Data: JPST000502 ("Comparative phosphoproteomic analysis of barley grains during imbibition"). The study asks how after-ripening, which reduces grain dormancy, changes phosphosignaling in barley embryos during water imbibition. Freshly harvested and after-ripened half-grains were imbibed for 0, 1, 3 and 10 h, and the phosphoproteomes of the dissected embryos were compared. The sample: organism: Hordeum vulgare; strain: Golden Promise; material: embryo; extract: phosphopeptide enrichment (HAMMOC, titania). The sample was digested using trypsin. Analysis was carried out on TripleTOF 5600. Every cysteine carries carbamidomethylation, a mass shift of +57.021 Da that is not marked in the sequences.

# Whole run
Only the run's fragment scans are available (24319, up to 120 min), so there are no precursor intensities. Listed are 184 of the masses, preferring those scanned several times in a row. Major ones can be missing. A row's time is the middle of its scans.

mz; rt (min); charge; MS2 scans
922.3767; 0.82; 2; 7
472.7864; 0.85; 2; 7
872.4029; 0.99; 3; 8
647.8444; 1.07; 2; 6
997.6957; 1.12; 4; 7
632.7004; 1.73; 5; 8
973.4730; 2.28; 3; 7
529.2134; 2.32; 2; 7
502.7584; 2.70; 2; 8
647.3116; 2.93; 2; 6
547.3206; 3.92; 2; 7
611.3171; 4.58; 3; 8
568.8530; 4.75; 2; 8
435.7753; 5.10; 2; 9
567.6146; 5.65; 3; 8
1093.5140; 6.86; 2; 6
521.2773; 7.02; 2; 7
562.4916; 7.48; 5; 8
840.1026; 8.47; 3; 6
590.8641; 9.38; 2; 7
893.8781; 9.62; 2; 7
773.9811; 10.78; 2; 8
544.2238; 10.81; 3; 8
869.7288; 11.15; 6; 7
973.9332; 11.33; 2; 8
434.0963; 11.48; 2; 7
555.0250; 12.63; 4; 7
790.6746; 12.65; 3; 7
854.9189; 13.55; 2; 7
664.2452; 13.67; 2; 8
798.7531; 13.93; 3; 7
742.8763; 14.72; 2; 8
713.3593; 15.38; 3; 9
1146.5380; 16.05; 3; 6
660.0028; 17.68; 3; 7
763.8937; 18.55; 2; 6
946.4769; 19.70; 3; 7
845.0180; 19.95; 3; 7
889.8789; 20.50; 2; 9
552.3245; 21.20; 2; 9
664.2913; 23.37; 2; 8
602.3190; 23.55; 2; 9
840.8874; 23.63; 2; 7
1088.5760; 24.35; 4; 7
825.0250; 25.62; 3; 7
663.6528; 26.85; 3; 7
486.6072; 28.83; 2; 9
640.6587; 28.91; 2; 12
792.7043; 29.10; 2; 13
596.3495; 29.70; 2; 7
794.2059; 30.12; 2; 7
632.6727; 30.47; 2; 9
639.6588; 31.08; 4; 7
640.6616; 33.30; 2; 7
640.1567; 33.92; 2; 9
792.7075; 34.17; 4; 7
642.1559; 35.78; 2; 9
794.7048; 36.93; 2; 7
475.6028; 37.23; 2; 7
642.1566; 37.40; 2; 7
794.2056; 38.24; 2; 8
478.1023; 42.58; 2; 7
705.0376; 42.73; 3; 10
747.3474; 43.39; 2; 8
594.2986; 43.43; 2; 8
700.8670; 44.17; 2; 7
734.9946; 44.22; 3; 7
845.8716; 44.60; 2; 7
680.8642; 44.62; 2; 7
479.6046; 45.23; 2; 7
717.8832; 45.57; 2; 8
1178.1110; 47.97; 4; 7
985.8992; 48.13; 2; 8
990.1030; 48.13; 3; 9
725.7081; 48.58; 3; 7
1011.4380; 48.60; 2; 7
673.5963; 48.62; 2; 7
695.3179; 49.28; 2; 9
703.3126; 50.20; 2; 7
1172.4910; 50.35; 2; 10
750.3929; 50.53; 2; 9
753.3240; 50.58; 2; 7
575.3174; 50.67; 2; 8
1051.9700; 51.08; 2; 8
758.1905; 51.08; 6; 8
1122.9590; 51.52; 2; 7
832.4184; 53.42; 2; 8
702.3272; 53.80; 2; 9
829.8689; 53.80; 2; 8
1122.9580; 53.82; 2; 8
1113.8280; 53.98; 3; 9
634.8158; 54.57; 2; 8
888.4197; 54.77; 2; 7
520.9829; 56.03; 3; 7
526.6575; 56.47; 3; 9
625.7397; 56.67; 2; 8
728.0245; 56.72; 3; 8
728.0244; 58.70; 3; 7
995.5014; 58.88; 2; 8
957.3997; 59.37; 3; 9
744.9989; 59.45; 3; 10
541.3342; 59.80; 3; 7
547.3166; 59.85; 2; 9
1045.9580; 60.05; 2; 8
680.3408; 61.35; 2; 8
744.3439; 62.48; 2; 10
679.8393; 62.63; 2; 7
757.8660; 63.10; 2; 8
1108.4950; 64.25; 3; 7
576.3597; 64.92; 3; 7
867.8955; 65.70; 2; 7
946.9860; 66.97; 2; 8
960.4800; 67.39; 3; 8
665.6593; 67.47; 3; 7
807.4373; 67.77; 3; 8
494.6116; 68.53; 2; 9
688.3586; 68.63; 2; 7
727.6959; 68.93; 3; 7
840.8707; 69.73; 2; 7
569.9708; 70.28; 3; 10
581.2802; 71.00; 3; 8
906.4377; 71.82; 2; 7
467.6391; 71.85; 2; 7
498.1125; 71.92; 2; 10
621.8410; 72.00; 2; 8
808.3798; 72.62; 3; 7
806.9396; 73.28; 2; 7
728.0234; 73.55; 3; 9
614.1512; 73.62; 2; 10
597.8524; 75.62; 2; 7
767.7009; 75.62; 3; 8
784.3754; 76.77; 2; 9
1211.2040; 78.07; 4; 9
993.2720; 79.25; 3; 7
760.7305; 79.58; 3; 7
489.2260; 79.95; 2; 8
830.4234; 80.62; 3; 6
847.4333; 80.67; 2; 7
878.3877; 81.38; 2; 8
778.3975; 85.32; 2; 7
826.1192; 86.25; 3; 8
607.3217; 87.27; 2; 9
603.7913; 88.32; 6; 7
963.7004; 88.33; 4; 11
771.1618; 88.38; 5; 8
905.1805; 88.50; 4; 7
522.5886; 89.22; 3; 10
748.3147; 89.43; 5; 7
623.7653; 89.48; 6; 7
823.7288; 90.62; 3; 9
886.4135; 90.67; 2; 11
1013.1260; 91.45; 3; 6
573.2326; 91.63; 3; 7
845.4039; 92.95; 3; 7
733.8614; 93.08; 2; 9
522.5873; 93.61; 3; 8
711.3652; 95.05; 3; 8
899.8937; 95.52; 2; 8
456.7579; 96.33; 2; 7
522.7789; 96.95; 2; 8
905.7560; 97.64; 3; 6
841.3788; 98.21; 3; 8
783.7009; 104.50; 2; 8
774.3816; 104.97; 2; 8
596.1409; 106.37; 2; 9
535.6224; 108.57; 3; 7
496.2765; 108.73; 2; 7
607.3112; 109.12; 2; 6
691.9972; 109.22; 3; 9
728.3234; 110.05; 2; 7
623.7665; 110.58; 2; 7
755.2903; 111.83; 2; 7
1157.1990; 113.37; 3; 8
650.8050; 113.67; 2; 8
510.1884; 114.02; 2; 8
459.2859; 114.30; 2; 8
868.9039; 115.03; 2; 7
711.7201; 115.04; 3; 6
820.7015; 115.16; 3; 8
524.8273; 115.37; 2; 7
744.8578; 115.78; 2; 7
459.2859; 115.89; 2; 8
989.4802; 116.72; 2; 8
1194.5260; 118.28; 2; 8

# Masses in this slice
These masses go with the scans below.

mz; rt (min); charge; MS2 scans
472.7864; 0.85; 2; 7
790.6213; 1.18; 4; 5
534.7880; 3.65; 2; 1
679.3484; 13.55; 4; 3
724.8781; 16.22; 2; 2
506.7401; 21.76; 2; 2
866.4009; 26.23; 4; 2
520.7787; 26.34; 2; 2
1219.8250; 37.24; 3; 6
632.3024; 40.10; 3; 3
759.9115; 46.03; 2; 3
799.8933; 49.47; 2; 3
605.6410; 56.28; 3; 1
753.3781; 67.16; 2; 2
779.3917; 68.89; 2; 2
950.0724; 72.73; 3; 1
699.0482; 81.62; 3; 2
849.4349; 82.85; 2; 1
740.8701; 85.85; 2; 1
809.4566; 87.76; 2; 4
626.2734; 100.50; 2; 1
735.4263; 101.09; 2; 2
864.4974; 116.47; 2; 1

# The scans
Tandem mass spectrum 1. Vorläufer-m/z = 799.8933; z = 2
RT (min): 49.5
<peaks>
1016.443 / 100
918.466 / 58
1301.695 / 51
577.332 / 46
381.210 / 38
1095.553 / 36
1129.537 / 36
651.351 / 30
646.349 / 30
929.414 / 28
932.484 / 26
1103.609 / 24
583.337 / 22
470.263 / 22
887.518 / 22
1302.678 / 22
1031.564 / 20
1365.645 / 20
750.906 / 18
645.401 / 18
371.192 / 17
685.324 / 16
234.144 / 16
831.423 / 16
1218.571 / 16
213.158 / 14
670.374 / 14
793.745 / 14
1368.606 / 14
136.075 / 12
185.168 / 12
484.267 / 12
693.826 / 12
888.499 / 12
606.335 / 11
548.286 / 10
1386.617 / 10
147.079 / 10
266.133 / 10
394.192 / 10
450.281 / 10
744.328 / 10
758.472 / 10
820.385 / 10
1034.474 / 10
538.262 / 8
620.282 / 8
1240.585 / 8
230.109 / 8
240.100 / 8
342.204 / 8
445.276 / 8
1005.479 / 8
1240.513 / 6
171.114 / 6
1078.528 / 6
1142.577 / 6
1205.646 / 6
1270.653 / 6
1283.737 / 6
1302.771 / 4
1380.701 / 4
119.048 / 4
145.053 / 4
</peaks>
Likeliest peptide: VLEQLSGQS[Phospho]PVFSK
Est. probability: 0.99
Fragment assignments:
- a2, 185.168
- b2, 213.158
- y2, 234.144
- b3, 342.204
- LEQ internal, 371.192
- y3, 381.210
- b4, 470.263
- y5, 577.332
- b5, 583.337
- y11-H2O^2, 620.282
- y6-H3PO4, 646.349
- b6, 670.374
- y12^2, 693.826
- y6, 744.328
- parent-H3PO4^2, 750.906
- y8-H3PO4, 831.423
- y9-H3PO4, 918.466
- y8, 929.414
- y9, 1016.443
- y10-H3PO4, 1031.564
- y10, 1129.537
- b11, 1218.571
- y11-NH3, 1240.585
- b12, 1365.645
- y12-H2O, 1368.606
- y12, 1386.617

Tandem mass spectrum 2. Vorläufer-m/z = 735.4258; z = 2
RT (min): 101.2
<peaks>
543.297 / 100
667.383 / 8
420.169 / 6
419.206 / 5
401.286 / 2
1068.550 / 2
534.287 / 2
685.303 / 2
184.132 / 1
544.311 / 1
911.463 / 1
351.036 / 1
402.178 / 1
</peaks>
Likeliest peptide: none found

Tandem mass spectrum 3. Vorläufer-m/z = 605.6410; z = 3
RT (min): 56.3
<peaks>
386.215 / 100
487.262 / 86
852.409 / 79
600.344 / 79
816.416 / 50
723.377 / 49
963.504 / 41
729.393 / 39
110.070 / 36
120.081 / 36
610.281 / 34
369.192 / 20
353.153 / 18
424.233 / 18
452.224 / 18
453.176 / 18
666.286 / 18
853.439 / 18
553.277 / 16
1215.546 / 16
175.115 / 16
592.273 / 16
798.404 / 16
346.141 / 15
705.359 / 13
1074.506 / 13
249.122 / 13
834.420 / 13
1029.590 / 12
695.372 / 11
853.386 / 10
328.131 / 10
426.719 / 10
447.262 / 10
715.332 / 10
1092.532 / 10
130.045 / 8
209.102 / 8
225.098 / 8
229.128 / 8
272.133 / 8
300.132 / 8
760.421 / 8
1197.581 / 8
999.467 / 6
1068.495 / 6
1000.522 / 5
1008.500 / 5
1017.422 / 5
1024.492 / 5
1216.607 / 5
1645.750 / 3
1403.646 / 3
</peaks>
Likeliest peptide: HSGAVTGLEFSELTPNR
Est. probability: 0.99
Fragment assignments:
- immonium H, 110.070
- immonium F, 120.081
- b2, 225.098
- y2-NH3, 272.133
- b4, 353.153
- y3-NH3, 369.192
- y3, 386.215
- b9^2, 426.719
- b5, 452.224
- y4, 487.262
- b6, 553.277
- b7-H2O, 592.273
- y5, 600.344
- b8-H2O, 705.359
- b8, 723.377
- y6, 729.393
- y7-H2O, 798.404
- y7, 816.416
- b9-H2O, 834.420
- b9, 852.409
- y8, 963.504
- b11-H2O, 1068.495
- y9-H2O, 1074.506
- y9, 1092.532
- b12, 1215.546

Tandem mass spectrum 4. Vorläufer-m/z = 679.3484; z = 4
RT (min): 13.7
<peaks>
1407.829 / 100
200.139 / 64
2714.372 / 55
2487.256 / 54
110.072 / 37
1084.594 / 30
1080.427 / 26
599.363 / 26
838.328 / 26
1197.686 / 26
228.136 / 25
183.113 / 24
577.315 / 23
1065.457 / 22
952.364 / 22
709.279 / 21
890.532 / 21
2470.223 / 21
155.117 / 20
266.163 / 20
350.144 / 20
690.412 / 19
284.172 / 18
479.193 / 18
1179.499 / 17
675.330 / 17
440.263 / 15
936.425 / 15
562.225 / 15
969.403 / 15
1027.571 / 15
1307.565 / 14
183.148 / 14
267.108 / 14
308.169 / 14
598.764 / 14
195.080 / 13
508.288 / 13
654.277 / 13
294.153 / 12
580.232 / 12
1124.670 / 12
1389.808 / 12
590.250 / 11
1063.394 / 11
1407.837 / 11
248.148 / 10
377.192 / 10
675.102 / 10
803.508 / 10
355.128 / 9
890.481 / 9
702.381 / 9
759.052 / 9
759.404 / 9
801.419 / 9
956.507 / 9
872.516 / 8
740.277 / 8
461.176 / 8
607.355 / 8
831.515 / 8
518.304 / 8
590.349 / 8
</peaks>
Likeliest peptide: NLPDHETEENQPIIGHSIIHGVHK
Est. probability: 0.99
Fragment assignments:
- immonium H, 110.072
- a2, 200.139
- b2, 228.136
- y2-H2O, 266.163
- HE internal, 267.108
- y2, 284.172
- y4, 440.263
- PDHE internal, 479.193
- y5, 577.315
- b10^2, 590.250
- y11-H2O^2, 590.349
- b11^2, 654.277
- parent-NH3^4, 675.102
- y6, 690.412
- PDHETE internal, 709.279
- b20^3, 759.052
- y7, 803.508
- y8-H2O, 872.516
- y8, 890.532
- b8, 936.425
- y9, 1027.571
- b9, 1065.457
- y10, 1084.594
- b10, 1179.499
- y11, 1197.686
- b11, 1307.565
- y13-H2O, 1389.808
- y13, 1407.829
- y22-NH3, 2470.223
- y22, 2487.256
- parent, 2714.372

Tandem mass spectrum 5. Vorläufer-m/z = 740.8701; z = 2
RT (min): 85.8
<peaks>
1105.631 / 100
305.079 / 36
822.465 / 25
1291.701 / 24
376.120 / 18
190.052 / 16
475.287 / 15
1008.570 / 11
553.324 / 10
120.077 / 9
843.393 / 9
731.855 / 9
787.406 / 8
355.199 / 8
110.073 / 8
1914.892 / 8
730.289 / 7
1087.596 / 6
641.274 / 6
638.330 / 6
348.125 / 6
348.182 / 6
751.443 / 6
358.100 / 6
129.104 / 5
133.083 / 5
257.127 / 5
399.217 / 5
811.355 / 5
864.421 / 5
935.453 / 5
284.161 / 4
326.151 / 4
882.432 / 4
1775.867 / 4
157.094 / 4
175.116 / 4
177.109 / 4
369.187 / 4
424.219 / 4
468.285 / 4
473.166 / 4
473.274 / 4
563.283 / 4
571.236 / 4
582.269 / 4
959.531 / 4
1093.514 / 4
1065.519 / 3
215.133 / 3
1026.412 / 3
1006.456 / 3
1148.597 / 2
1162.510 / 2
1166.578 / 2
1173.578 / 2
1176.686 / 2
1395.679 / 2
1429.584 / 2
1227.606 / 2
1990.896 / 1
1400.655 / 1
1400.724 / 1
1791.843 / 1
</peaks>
Likeliest peptide: [Acetyl]-M[Oxidation]DAPSVALYSQLK
Est. probability: 0.99
Fragment assignments:
- b1, 190.052
- PSV internal, 284.161
- b2, 305.079
- a3, 348.125
- APSV internal, 355.199
- b3-H2O, 358.100
- b3, 376.120
- PSVAL internal, 468.285
- b4, 473.166
- y4, 475.287
- y10^2, 553.324
- parent-H2O^2, 731.855
- y6, 751.443
- y7, 822.465
- b8, 843.393
- b9, 1006.456
- y9, 1008.570
- y10-H2O, 1087.596
- y10, 1105.631
- y12, 1291.701

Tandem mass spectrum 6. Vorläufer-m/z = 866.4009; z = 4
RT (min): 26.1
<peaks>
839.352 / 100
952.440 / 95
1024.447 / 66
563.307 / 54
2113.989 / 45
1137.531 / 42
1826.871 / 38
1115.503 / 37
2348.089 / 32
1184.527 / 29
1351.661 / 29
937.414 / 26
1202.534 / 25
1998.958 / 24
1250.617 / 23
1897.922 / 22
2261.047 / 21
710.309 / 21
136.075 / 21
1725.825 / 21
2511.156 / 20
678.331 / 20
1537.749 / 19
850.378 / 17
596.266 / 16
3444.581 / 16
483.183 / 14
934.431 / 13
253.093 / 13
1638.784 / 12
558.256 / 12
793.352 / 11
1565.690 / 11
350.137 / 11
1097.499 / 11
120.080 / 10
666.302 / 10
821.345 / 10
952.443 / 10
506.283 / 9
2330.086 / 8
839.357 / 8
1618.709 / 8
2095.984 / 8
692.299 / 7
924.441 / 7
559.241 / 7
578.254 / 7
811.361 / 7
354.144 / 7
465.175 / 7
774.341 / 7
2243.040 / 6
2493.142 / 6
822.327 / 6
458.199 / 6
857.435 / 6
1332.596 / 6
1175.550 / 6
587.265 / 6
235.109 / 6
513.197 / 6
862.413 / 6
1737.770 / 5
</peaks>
Likeliest peptide: DHTELNELYSFDTATSTWTLLSSGDDGPPHR
Est. probability: 0.70
Not ruled out: HDTELNELYSFDTATSTWTLLSSGDDGPPHR, 0.30
Fragment assignments for the leading candidate:
- immonium F, 120.080
- immonium Y, 136.075
- SF internal, 235.109
- b2, 253.093
- SFD internal, 350.137
- b3, 354.144
- b4-H2O, 465.175
- b4, 483.183
- y4, 506.283
- YSFD internal, 513.197
- b9^2, 558.256
- y5, 563.307
- b5-H2O, 578.254
- b5, 596.266
- b11-H2O^2, 666.302
- y6, 678.331
- b6-H2O, 692.299
- b6, 710.309
- b13-H2O^2, 774.341
- y7, 793.352
- a7, 811.361
- b7-H2O, 821.345
- b7-NH3, 822.327
- b7, 839.352
- y8, 850.378
- a8, 924.441
- b8-H2O, 934.431
- y9, 937.414
- b8, 952.440
- y10, 1024.447
- b9-H2O, 1097.499
- b9, 1115.503
- y11, 1137.531
- b10-H2O, 1184.527
- b10, 1202.534
- y12, 1250.617
- b11-NH3, 1332.596
- y13, 1351.661
- y14, 1537.749
- b13, 1565.690
- b14-H2O, 1618.709
- y15, 1638.784
- y16, 1725.825
- b15, 1737.770
- y17, 1826.871
- y18, 1897.922
- y19, 1998.958
- y20-H2O, 2095.984
- y20, 2113.989
- y21-H2O, 2243.040
- y21, 2261.047
- y22-H2O, 2330.086
- y22, 2348.089
- y23-H2O, 2493.142
- y23, 2511.156

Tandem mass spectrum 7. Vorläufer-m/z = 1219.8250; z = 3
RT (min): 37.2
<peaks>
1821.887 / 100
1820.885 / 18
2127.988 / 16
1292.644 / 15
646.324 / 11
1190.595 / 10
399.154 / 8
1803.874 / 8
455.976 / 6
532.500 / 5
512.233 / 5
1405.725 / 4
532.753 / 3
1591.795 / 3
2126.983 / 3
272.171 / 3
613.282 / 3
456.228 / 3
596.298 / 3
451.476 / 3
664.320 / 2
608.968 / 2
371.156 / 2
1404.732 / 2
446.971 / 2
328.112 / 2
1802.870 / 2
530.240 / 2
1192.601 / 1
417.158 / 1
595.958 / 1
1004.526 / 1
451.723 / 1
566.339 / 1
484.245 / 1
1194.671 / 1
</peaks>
Likeliest peptide: not identified

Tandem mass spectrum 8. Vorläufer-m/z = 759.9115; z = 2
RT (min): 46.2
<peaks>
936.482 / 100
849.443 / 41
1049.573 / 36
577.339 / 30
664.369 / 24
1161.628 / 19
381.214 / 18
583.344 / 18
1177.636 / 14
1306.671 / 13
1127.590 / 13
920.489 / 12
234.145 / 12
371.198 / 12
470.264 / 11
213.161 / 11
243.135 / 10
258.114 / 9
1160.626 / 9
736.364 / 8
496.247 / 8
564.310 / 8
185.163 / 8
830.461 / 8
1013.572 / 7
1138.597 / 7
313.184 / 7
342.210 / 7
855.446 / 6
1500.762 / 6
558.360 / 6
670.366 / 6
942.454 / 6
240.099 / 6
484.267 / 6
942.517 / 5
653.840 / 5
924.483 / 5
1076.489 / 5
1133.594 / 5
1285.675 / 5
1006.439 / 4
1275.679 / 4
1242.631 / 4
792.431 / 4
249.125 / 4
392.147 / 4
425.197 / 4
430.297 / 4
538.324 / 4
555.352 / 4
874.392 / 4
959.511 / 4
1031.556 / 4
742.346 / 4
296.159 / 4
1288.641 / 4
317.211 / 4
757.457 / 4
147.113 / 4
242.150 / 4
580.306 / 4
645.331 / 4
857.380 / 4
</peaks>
Compared with scan 1, this peptide measures about 79.96 Da lighter. Shared peaks include scan 1's b2, b4, b5, b6, y2, y3 and y5. Moved by the same mass: that scan's b11 to 1138.597, b12 to 1285.675, y6 to 664.369, y8 to 849.443, y9 to 936.482.
Likeliest peptide: VLEQLSGQSPVFSK
Est. probability: 0.99
Fragment assignments:
- y1, 147.113
- a2, 185.163
- b2, 213.161
- y2, 234.145
- QL internal, 242.150
- LE internal, 243.135
- y3, 381.214
- b4, 470.264
- a5, 555.352
- y5, 577.339
- y11-H2O^2, 580.306
- b5, 583.344
- y12-NH3^2, 645.331
- y12^2, 653.840
- y6, 664.369
- b6, 670.366
- y7, 792.431
- y8, 849.443
- b8, 855.446
- b9-H2O, 924.483
- y9, 936.482
- y10-H2O, 1031.556
- y10, 1049.573
- b11, 1138.597
- y11, 1177.636
- b12, 1285.675
- y12-H2O, 1288.641
- y12, 1306.671

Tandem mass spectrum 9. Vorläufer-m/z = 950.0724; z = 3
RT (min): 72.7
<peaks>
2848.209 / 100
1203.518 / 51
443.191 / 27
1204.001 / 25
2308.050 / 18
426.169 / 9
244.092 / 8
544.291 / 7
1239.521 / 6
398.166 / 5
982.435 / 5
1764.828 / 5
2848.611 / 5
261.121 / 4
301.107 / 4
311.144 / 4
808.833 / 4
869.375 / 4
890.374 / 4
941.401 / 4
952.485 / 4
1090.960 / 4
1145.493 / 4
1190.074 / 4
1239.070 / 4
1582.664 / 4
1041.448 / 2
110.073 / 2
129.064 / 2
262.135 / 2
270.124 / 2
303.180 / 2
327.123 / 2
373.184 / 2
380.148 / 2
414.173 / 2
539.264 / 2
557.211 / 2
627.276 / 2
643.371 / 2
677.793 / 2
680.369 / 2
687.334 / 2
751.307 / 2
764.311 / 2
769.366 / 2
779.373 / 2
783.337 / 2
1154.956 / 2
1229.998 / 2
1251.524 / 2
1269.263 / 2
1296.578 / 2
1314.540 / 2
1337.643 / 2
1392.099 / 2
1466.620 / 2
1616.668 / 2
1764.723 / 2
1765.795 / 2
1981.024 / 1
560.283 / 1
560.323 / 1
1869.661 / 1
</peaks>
Likeliest peptide: AGDQAPESELAYDFGDESVRS[Phospho]PGSAGR
Est. probability: 0.75
Not ruled out: AGDQAPESELAYDFGDES[Phospho]VRSPGSAGR, 0.15
Fragment assignments for the leading candidate:
- b2, 129.064
- b3, 244.092
- y3, 303.180
- y4-NH3, 373.184
- b5-NH3, 426.169
- b5, 443.191
- y6, 544.291
- y13^2, 677.793
- y15^2, 808.833
- y16^2, 890.374
- y18^2, 982.435
- y22^2, 1203.518
- b23^2, 1229.998
- y15, 1616.668
- y22-H3PO4, 2308.050
- parent, 2848.209

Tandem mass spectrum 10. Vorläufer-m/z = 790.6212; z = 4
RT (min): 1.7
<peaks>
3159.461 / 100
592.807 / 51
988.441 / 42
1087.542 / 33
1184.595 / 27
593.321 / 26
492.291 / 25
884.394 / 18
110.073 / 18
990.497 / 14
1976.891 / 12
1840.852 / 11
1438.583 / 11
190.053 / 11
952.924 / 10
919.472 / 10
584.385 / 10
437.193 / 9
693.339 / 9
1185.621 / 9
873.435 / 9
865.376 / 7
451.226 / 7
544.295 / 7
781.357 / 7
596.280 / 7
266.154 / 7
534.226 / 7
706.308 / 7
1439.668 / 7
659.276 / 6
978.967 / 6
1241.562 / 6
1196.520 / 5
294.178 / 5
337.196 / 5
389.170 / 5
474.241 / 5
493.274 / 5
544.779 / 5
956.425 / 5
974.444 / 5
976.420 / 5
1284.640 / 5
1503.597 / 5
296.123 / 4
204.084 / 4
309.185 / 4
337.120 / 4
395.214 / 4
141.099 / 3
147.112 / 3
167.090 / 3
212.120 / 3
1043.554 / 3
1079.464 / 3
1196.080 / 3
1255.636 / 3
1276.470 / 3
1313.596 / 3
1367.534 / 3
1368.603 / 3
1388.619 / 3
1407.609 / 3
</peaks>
Likeliest peptide: [Acetyl]-M[Oxidation]FGFGHHGHHGQNPPAHAPPAAGGNQPTFK
Est. probability: 0.90
Fragment assignments:
- immonium H, 110.073
- y1, 147.112
- b1, 190.053
- y2, 294.178
- b2, 337.120
- GHHG internal, 389.170
- y9-H2O^2, 451.226
- PPAHA internal, 474.241
- y4, 492.291
- y12^2, 592.807
- b18^3, 659.276
- b8-CH4SO, 865.376
- b16^2, 884.394
- y9, 919.472
- b17^2, 952.924
- b18^2, 988.441
- y10, 990.497
- y11, 1087.542
- y12, 1184.595
- y13, 1255.636

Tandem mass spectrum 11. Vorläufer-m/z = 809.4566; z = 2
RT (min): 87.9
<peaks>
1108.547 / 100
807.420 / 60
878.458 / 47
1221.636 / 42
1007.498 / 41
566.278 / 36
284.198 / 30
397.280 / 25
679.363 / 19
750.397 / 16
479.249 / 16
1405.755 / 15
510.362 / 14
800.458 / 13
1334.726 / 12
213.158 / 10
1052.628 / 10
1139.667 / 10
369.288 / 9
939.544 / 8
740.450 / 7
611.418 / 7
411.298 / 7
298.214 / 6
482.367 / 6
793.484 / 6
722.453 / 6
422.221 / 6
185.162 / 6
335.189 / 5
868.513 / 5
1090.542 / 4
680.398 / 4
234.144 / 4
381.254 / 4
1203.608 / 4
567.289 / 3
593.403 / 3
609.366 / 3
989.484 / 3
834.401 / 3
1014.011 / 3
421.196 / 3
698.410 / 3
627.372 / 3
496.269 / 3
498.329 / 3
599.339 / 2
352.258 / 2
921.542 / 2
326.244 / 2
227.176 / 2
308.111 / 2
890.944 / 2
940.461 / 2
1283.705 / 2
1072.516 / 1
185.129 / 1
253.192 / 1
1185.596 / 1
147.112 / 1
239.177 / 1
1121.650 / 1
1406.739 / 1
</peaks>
Likeliest peptide: LVALLTEAGAISGSTSK
Est. probability: 0.99
Fragment assignments:
- y1, 147.112
- AL internal, 185.129
- a2, 185.162
- b2, 213.158
- LL internal, 227.176
- y2, 234.144
- b3, 284.198
- ALL internal, 298.214
- y3, 335.189
- a4, 369.288
- b4, 397.280
- y4, 422.221
- y5, 479.249
- a5, 482.367
- b5, 510.362
- y6, 566.278
- b6-H2O, 593.403
- b6, 611.418
- y7, 679.363
- b7-H2O, 722.453
- b7, 740.450
- y8, 750.397
- b8-H2O, 793.484
- parent-H2O^2, 800.458
- y9, 807.420
- b9, 868.513
- y10, 878.458
- b10-H2O, 921.542
- b10, 939.544
- y11-H2O, 989.484
- y11, 1007.498
- b11, 1052.628
- y12-H2O, 1090.542
- y12, 1108.547
- b12-H2O, 1121.650
- b12, 1139.667
- y13-H2O, 1203.608
- y13, 1221.636
- b14, 1283.705
- y14, 1334.726
- y15, 1405.755

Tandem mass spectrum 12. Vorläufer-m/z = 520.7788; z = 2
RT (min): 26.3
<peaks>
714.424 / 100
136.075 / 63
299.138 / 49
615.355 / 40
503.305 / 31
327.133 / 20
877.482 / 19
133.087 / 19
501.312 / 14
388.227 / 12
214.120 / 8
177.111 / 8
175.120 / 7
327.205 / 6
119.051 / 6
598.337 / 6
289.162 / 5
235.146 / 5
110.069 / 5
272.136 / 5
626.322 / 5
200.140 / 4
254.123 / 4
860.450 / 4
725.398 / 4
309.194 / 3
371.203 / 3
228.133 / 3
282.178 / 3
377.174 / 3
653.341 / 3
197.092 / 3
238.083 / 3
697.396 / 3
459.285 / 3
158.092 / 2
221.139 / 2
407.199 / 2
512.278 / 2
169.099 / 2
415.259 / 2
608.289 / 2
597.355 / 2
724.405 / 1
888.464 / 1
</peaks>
Likeliest peptide: YYVNLVNR
Est. probability: 0.99
Fragment assignments:
- immonium Y, 136.075
- y1-NH3, 158.092
- y1, 175.120
- NL-CO internal, 200.140
- VN internal, 214.120
- NL internal, 228.133
- y2-NH3, 272.136
- y2, 289.162
- a2, 299.138
- b2, 327.133
- y3-NH3, 371.203
- y3, 388.227
- y4, 501.312
- y5, 615.355
- y6-NH3, 697.396
- y6, 714.424
- y7, 877.482

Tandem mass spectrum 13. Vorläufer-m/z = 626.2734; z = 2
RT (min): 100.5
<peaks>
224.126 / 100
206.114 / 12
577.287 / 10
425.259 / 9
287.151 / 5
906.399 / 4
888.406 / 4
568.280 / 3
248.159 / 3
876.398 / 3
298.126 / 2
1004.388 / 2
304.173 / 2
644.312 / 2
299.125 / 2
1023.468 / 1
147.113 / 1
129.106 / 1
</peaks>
Likeliest peptide: FRPSSS[Phospho]FDTK
Est. probability: 0.30
Not ruled out: FRPS[Phospho]SSFDTK, 0.30; FRPSS[Phospho]SFDTK, 0.25
Fragment assignments for the leading candidate:
- y1, 147.113
- y2, 248.159
- b2-NH3, 287.151
- b2, 304.173
- parent-H3PO4^2, 577.287
- b6-H3PO4, 644.312
- b8-H3PO4, 906.399
- b8, 1004.388

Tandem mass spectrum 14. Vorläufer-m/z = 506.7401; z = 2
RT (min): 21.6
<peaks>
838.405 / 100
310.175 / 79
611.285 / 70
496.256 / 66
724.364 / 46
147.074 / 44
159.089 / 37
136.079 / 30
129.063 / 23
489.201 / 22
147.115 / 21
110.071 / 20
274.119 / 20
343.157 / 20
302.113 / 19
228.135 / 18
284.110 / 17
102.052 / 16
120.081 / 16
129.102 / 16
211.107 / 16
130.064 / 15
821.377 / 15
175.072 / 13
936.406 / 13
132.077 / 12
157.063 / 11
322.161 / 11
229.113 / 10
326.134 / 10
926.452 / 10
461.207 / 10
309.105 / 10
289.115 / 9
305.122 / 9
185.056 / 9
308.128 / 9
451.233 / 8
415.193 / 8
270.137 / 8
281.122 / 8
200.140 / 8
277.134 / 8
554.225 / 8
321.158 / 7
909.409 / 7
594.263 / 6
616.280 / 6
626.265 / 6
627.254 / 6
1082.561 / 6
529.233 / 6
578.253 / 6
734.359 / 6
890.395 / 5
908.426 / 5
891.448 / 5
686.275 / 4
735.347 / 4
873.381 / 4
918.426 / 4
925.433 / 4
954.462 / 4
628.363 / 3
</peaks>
Likeliest peptide: SSNLDWYK
Est. probability: 0.99
Fragment assignments:
- y1-H2O, 129.102
- a2, 147.074
- y1, 147.115
- b2-H2O, 157.063
- b2, 175.072
- NL-CO internal, 200.140
- NL internal, 228.135
- DW-CO internal, 274.119
- b3, 289.115
- DW internal, 302.113
- y2, 310.175
- y3, 496.256
- y4-NH3, 594.263
- y4, 611.285
- b6-NH3, 686.275
- y5, 724.364
- y6-NH3, 821.377
- y6, 838.405
- y7-NH3, 908.426
- y7, 925.433

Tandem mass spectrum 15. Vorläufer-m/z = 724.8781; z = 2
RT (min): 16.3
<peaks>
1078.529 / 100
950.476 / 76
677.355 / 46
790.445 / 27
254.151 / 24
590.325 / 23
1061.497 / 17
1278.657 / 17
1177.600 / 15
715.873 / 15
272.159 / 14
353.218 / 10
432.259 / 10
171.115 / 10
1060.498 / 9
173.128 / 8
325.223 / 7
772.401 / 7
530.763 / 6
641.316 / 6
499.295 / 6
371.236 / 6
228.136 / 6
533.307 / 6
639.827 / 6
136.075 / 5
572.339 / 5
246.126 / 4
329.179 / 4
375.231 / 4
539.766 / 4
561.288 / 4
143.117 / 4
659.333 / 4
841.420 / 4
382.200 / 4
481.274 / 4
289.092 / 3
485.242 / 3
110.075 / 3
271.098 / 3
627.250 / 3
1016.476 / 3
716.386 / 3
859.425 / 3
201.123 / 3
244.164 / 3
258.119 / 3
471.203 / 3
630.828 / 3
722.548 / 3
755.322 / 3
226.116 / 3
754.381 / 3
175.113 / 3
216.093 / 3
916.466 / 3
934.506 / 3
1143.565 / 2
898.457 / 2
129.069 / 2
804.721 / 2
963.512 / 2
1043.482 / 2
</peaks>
Likeliest peptide: VATVQCLSGTGSLR
Est. probability: 0.99
Fragment assignments:
- a2, 143.117
- b2, 171.115
- TV-CO internal, 173.128
- TV internal, 201.123
- VQ internal, 228.136
- a3, 244.164
- b3-H2O, 254.151
- b3, 272.159
- b4-H2O, 353.218
- b4, 371.236
- y3, 375.231
- y4, 432.259
- b5-H2O, 481.274
- b5, 499.295
- y10-H2O^2, 530.763
- y5, 533.307
- y10^2, 539.766
- y6, 590.325
- y12-H2O^2, 630.828
- y12^2, 639.827
- b6-H2O, 641.316
- y7, 677.355
- parent-H2O^2, 715.873
- b7-H2O, 754.381
- b7, 772.401
- y8, 790.445
- b8-H2O, 841.420
- b8, 859.425
- b9-H2O, 898.457
- b9, 916.466
- y9, 950.476
- y10-NH3, 1061.497
- y10, 1078.529
- b12-H2O, 1143.565
- y11, 1177.600
- y12, 1278.657

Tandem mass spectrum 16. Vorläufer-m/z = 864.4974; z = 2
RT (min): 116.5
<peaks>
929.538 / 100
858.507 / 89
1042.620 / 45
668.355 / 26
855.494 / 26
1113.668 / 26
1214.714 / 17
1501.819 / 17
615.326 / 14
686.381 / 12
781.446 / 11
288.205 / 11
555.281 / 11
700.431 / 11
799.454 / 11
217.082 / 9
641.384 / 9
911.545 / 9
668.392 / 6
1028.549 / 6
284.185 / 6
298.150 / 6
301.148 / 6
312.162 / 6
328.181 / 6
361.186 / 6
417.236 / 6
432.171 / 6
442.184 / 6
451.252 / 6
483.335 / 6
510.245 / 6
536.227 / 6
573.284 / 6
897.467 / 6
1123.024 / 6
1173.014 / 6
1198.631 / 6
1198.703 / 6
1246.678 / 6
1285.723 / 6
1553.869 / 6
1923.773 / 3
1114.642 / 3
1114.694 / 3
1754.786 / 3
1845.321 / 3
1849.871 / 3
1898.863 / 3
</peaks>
Likeliest peptide: LISEATAIAGTGLIELR
Est. probability: 0.99
Fragment assignments:
- SE internal, 217.082
- y2, 288.205
- b6, 615.326
- b7-H2O, 668.355
- b7, 686.381
- y6, 700.431
- b8-H2O, 781.446
- b8, 799.454
- parent-H2O^2, 855.494
- y8, 858.507
- y9-H2O, 911.545
- y9, 929.538
- b11, 1028.549
- y10, 1042.620
- y11, 1113.668
- y12, 1214.714
- y13, 1285.723
- y15, 1501.819
- b16, 1553.869

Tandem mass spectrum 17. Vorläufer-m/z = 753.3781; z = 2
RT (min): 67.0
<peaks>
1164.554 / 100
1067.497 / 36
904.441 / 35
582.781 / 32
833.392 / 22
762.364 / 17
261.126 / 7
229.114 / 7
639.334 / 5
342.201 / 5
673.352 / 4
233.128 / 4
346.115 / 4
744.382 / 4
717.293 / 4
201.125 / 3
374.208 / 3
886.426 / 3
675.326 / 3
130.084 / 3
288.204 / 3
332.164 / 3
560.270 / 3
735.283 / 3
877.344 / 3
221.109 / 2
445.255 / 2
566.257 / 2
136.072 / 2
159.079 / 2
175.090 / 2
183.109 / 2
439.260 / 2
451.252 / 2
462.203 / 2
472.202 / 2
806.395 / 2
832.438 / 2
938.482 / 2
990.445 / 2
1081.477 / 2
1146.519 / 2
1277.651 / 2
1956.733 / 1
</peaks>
Likeliest peptide: IDIPYAASEEELR
Est. probability: 0.99
Fragment assignments:
- a2, 201.125
- PY-CO internal, 233.128
- PY internal, 261.126
- y2, 288.204
- b3, 342.201
- IPY internal, 374.208
- b4, 439.260
- y10^2, 582.781
- y11^2, 639.334
- b6, 673.352
- y5, 675.326
- b7, 744.382
- y6, 762.364
- y7, 833.392
- y8-H2O, 886.426
- y8, 904.441
- y9, 1067.497
- y10, 1164.554
- y11, 1277.651

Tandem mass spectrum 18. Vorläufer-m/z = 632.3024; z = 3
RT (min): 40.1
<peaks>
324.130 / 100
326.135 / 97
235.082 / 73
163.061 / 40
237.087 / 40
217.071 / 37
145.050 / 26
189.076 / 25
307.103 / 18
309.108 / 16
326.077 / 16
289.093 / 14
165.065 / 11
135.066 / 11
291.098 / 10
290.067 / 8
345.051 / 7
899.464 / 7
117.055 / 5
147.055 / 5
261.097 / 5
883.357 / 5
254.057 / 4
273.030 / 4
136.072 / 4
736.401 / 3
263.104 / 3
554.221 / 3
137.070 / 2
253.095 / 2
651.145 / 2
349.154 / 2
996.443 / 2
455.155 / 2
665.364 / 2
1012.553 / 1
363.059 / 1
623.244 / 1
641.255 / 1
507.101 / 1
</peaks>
Likeliest peptide: DHSDVSNQLYANYAIGK
Est. probability: 0.99
Fragment assignments:
- b2-H2O, 235.082
- b2, 253.095
- b4, 455.155
- b5, 554.221
- b6-H2O, 623.244
- b6, 641.255
- y6, 665.364
- y7, 736.401
- b8, 883.357
- y8, 899.464
- b9, 996.443
- y9, 1012.553

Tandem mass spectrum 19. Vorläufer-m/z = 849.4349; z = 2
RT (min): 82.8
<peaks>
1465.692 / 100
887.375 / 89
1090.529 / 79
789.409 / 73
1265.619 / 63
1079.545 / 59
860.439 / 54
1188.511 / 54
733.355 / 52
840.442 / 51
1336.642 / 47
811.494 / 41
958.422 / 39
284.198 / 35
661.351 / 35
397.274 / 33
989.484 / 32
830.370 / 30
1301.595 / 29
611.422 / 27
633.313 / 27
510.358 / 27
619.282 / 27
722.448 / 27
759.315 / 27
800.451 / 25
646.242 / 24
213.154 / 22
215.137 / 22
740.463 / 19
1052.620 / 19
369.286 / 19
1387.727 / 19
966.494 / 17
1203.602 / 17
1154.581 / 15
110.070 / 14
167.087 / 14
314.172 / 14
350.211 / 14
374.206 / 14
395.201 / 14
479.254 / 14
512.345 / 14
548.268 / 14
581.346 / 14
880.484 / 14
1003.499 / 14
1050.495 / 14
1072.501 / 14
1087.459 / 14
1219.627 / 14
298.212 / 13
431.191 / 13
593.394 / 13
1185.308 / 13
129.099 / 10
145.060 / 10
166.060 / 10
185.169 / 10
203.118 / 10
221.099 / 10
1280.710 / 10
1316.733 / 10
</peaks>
Likeliest peptide: LVALLTEAGAISGSTS[Phospho]K
Est. probability: 0.40
Not ruled out: LVALLTEAGAIS[Phospho]GSTSK, 0.20; LVALLTEAGAISGS[Phospho]TSK, 0.15; LVALLTEAGAISGST[Phospho]SK, 0.10
Fragment assignments for the leading candidate:
- SG internal, 145.060
- LT internal, 215.137
- b3, 284.198
- ALL internal, 298.212
- a4, 369.286
- b4, 397.274
- b5, 510.358
- y6-H3PO4, 548.268
- b6-H2O, 593.394
- b6, 611.422
- y6, 646.242
- y7-H3PO4, 661.351
- b7-H2O, 722.448
- b7, 740.463
- y7, 759.315
- y9-H3PO4, 789.409
- parent-H3PO4^2, 800.451
- b8, 811.494
- y8, 830.370
- parent-H2O^2, 840.442
- y10-H3PO4, 860.439
- y9, 887.375
- y10, 958.422
- y11-H3PO4, 989.484
- b11, 1052.620
- y11, 1087.459
- y12-H3PO4, 1090.529
- y12, 1188.511
- y13-H3PO4, 1203.602
- y13, 1301.595
- y15-H3PO4, 1387.727

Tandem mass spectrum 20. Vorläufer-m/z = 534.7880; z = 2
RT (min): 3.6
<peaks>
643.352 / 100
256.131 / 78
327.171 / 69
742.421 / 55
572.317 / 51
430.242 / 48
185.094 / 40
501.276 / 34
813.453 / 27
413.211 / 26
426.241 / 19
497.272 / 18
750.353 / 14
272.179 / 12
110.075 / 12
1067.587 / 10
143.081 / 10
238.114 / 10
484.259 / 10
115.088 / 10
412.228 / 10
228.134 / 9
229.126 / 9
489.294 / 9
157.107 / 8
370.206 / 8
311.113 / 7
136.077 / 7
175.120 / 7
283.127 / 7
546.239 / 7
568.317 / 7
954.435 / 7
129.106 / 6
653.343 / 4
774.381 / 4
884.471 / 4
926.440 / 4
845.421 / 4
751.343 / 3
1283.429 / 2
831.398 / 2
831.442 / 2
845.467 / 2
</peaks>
Likeliest peptide: [Acetyl]-AAAAVAAAPSAR
Est. probability: 0.90
Fragment assignments:
- AA-CO internal, 115.088
- AA internal, 143.081
- y1-H2O, 157.107
- y1, 175.120
- b2, 185.094
- a3, 228.134
- y2-NH3, 229.126
- b3-H2O, 238.114
- b3, 256.131
- b4, 327.171
- y4-H2O, 412.228
- y4-NH3, 413.211
- b5, 426.241
- y4, 430.242
- y5-NH3, 484.259
- b6, 497.272
- y5, 501.276
- b7, 568.317
- y6, 572.317
- y7, 643.352
- y8, 742.421
- y9, 813.453

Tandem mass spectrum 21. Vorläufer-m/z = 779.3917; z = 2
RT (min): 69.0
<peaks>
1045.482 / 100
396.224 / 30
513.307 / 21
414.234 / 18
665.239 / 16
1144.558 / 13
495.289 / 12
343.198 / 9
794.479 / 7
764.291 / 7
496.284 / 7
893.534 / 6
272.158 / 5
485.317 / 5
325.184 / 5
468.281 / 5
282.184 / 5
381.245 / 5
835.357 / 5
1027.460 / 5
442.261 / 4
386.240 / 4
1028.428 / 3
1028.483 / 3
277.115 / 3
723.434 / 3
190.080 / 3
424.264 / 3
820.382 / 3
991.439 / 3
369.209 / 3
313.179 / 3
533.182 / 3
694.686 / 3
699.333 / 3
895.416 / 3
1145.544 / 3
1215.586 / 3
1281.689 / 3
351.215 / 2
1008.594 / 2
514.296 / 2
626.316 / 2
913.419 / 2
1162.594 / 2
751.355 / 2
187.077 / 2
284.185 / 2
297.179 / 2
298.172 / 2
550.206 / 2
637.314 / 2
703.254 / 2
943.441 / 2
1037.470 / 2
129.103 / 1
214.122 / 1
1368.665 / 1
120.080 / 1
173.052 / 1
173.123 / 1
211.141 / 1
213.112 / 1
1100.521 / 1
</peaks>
Likeliest peptide: SLAAAVPLAVDGESSGN
Est. probability: 0.99
Fragment assignments:
- y2-NH3, 173.052
- y2, 190.080
- b3, 272.158
- y3, 277.115
- PLA internal, 282.184
- b4-H2O, 325.184
- b4, 343.198
- a5, 386.240
- b5-H2O, 396.224
- b5, 414.234
- b6-H2O, 495.289
- b6, 513.307
- y6-NH3, 533.182
- y6, 550.206
- y7, 665.239
- b8, 723.434
- y8, 764.291
- b9, 794.479
- y9, 835.357
- b10, 893.534
- y11-H2O, 1027.460
- y11, 1045.482
- y12, 1144.558
- y13, 1215.586
- b14, 1281.689

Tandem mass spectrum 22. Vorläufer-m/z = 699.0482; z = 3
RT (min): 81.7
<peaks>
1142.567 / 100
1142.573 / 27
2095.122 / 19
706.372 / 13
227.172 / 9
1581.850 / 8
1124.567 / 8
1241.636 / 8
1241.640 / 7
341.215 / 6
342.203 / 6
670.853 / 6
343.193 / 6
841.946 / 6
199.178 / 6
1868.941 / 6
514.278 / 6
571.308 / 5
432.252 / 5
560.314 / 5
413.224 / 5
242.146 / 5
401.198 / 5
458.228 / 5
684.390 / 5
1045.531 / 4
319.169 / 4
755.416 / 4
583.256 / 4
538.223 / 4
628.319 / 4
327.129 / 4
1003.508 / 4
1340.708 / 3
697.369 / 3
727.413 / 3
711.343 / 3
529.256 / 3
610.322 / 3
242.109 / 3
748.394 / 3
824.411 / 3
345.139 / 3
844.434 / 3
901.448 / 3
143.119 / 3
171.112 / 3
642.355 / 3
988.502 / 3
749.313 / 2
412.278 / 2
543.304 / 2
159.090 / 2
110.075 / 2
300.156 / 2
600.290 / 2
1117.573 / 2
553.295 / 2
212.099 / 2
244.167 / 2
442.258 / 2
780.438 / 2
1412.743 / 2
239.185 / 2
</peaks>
Likeliest peptide: LLDATGIAVVPGSGFHQISGR
Est. probability: 0.99
Fragment assignments:
- GI internal, 171.112
- a2, 199.178
- b2, 227.172
- QI internal, 242.146
- LDA internal, 300.156
- y3, 319.169
- GIAV internal, 341.215
- b3, 342.203
- ATGI internal, 343.193
- DATG internal, 345.139
- LDAT internal, 401.198
- y4, 432.252
- b5, 514.278
- b6-H2O, 553.295
- y5, 560.314
- b6, 571.308
- PGSGFH internal, 583.256
- y13^2, 670.853
- b7, 684.390
- y6, 697.369
- y14^2, 706.372
- b8, 755.416
- y17^2, 841.946
- y7, 844.434
- y8, 901.448
- y9, 988.502
- y10, 1045.531
- y11-H2O, 1124.567
- y11, 1142.567
- y12, 1241.640
- y13, 1340.708
- y16, 1581.850
- y19, 1868.941
- parent, 2095.122

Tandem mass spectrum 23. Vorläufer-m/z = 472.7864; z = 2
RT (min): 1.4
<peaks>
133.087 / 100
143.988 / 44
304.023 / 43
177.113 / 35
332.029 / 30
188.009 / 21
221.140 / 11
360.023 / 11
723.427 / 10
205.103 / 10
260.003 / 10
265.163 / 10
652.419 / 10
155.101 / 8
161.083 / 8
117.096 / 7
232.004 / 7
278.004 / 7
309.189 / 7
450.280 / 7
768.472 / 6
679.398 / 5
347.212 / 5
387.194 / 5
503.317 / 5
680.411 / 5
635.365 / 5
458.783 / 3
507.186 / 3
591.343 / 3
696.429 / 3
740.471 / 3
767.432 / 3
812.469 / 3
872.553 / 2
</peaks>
Likeliest peptide: unidentified

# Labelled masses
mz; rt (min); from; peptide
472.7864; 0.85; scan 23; unknown
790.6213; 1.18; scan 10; [Acetyl]-M[Oxidation]FGFGHHGHHGQNPPAHAPPAAGGNQPTFK
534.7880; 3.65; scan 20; [Acetyl]-AAAAVAAAPSAR
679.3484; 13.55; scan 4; NLPDHETEENQPIIGHSIIHGVHK
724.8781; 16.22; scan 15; VATVQCLSGTGSLR
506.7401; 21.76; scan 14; SSNLDWYK
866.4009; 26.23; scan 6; DHTELNELYSFDTATSTWTLLSSGDDGPPHR (uncertain)
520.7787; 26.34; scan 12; YYVNLVNR
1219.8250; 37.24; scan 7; unknown
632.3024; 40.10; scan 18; DHSDVSNQLYANYAIGK
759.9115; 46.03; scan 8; VLEQLSGQSPVFSK
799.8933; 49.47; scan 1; VLEQLSGQS[Phospho]PVFSK
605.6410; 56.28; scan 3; HSGAVTGLEFSELTPNR
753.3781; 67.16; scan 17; IDIPYAASEEELR
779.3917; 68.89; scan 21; SLAAAVPLAVDGESSGN
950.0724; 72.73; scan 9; AGDQAPESELAYDFGDESVRS[Phospho]PGSAGR (site uncertain)
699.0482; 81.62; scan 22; LLDATGIAVVPGSGFHQISGR
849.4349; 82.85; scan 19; LVALLTEAGAISGSTS[Phospho]K (site uncertain)
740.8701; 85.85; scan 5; [Acetyl]-M[Oxidation]DAPSVALYSQLK
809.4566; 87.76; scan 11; LVALLTEAGAISGSTSK
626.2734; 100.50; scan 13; FRPSSS[Phospho]FDTK (site uncertain)
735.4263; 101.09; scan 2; unknown
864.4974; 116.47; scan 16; LISEATAIAGTGLIELR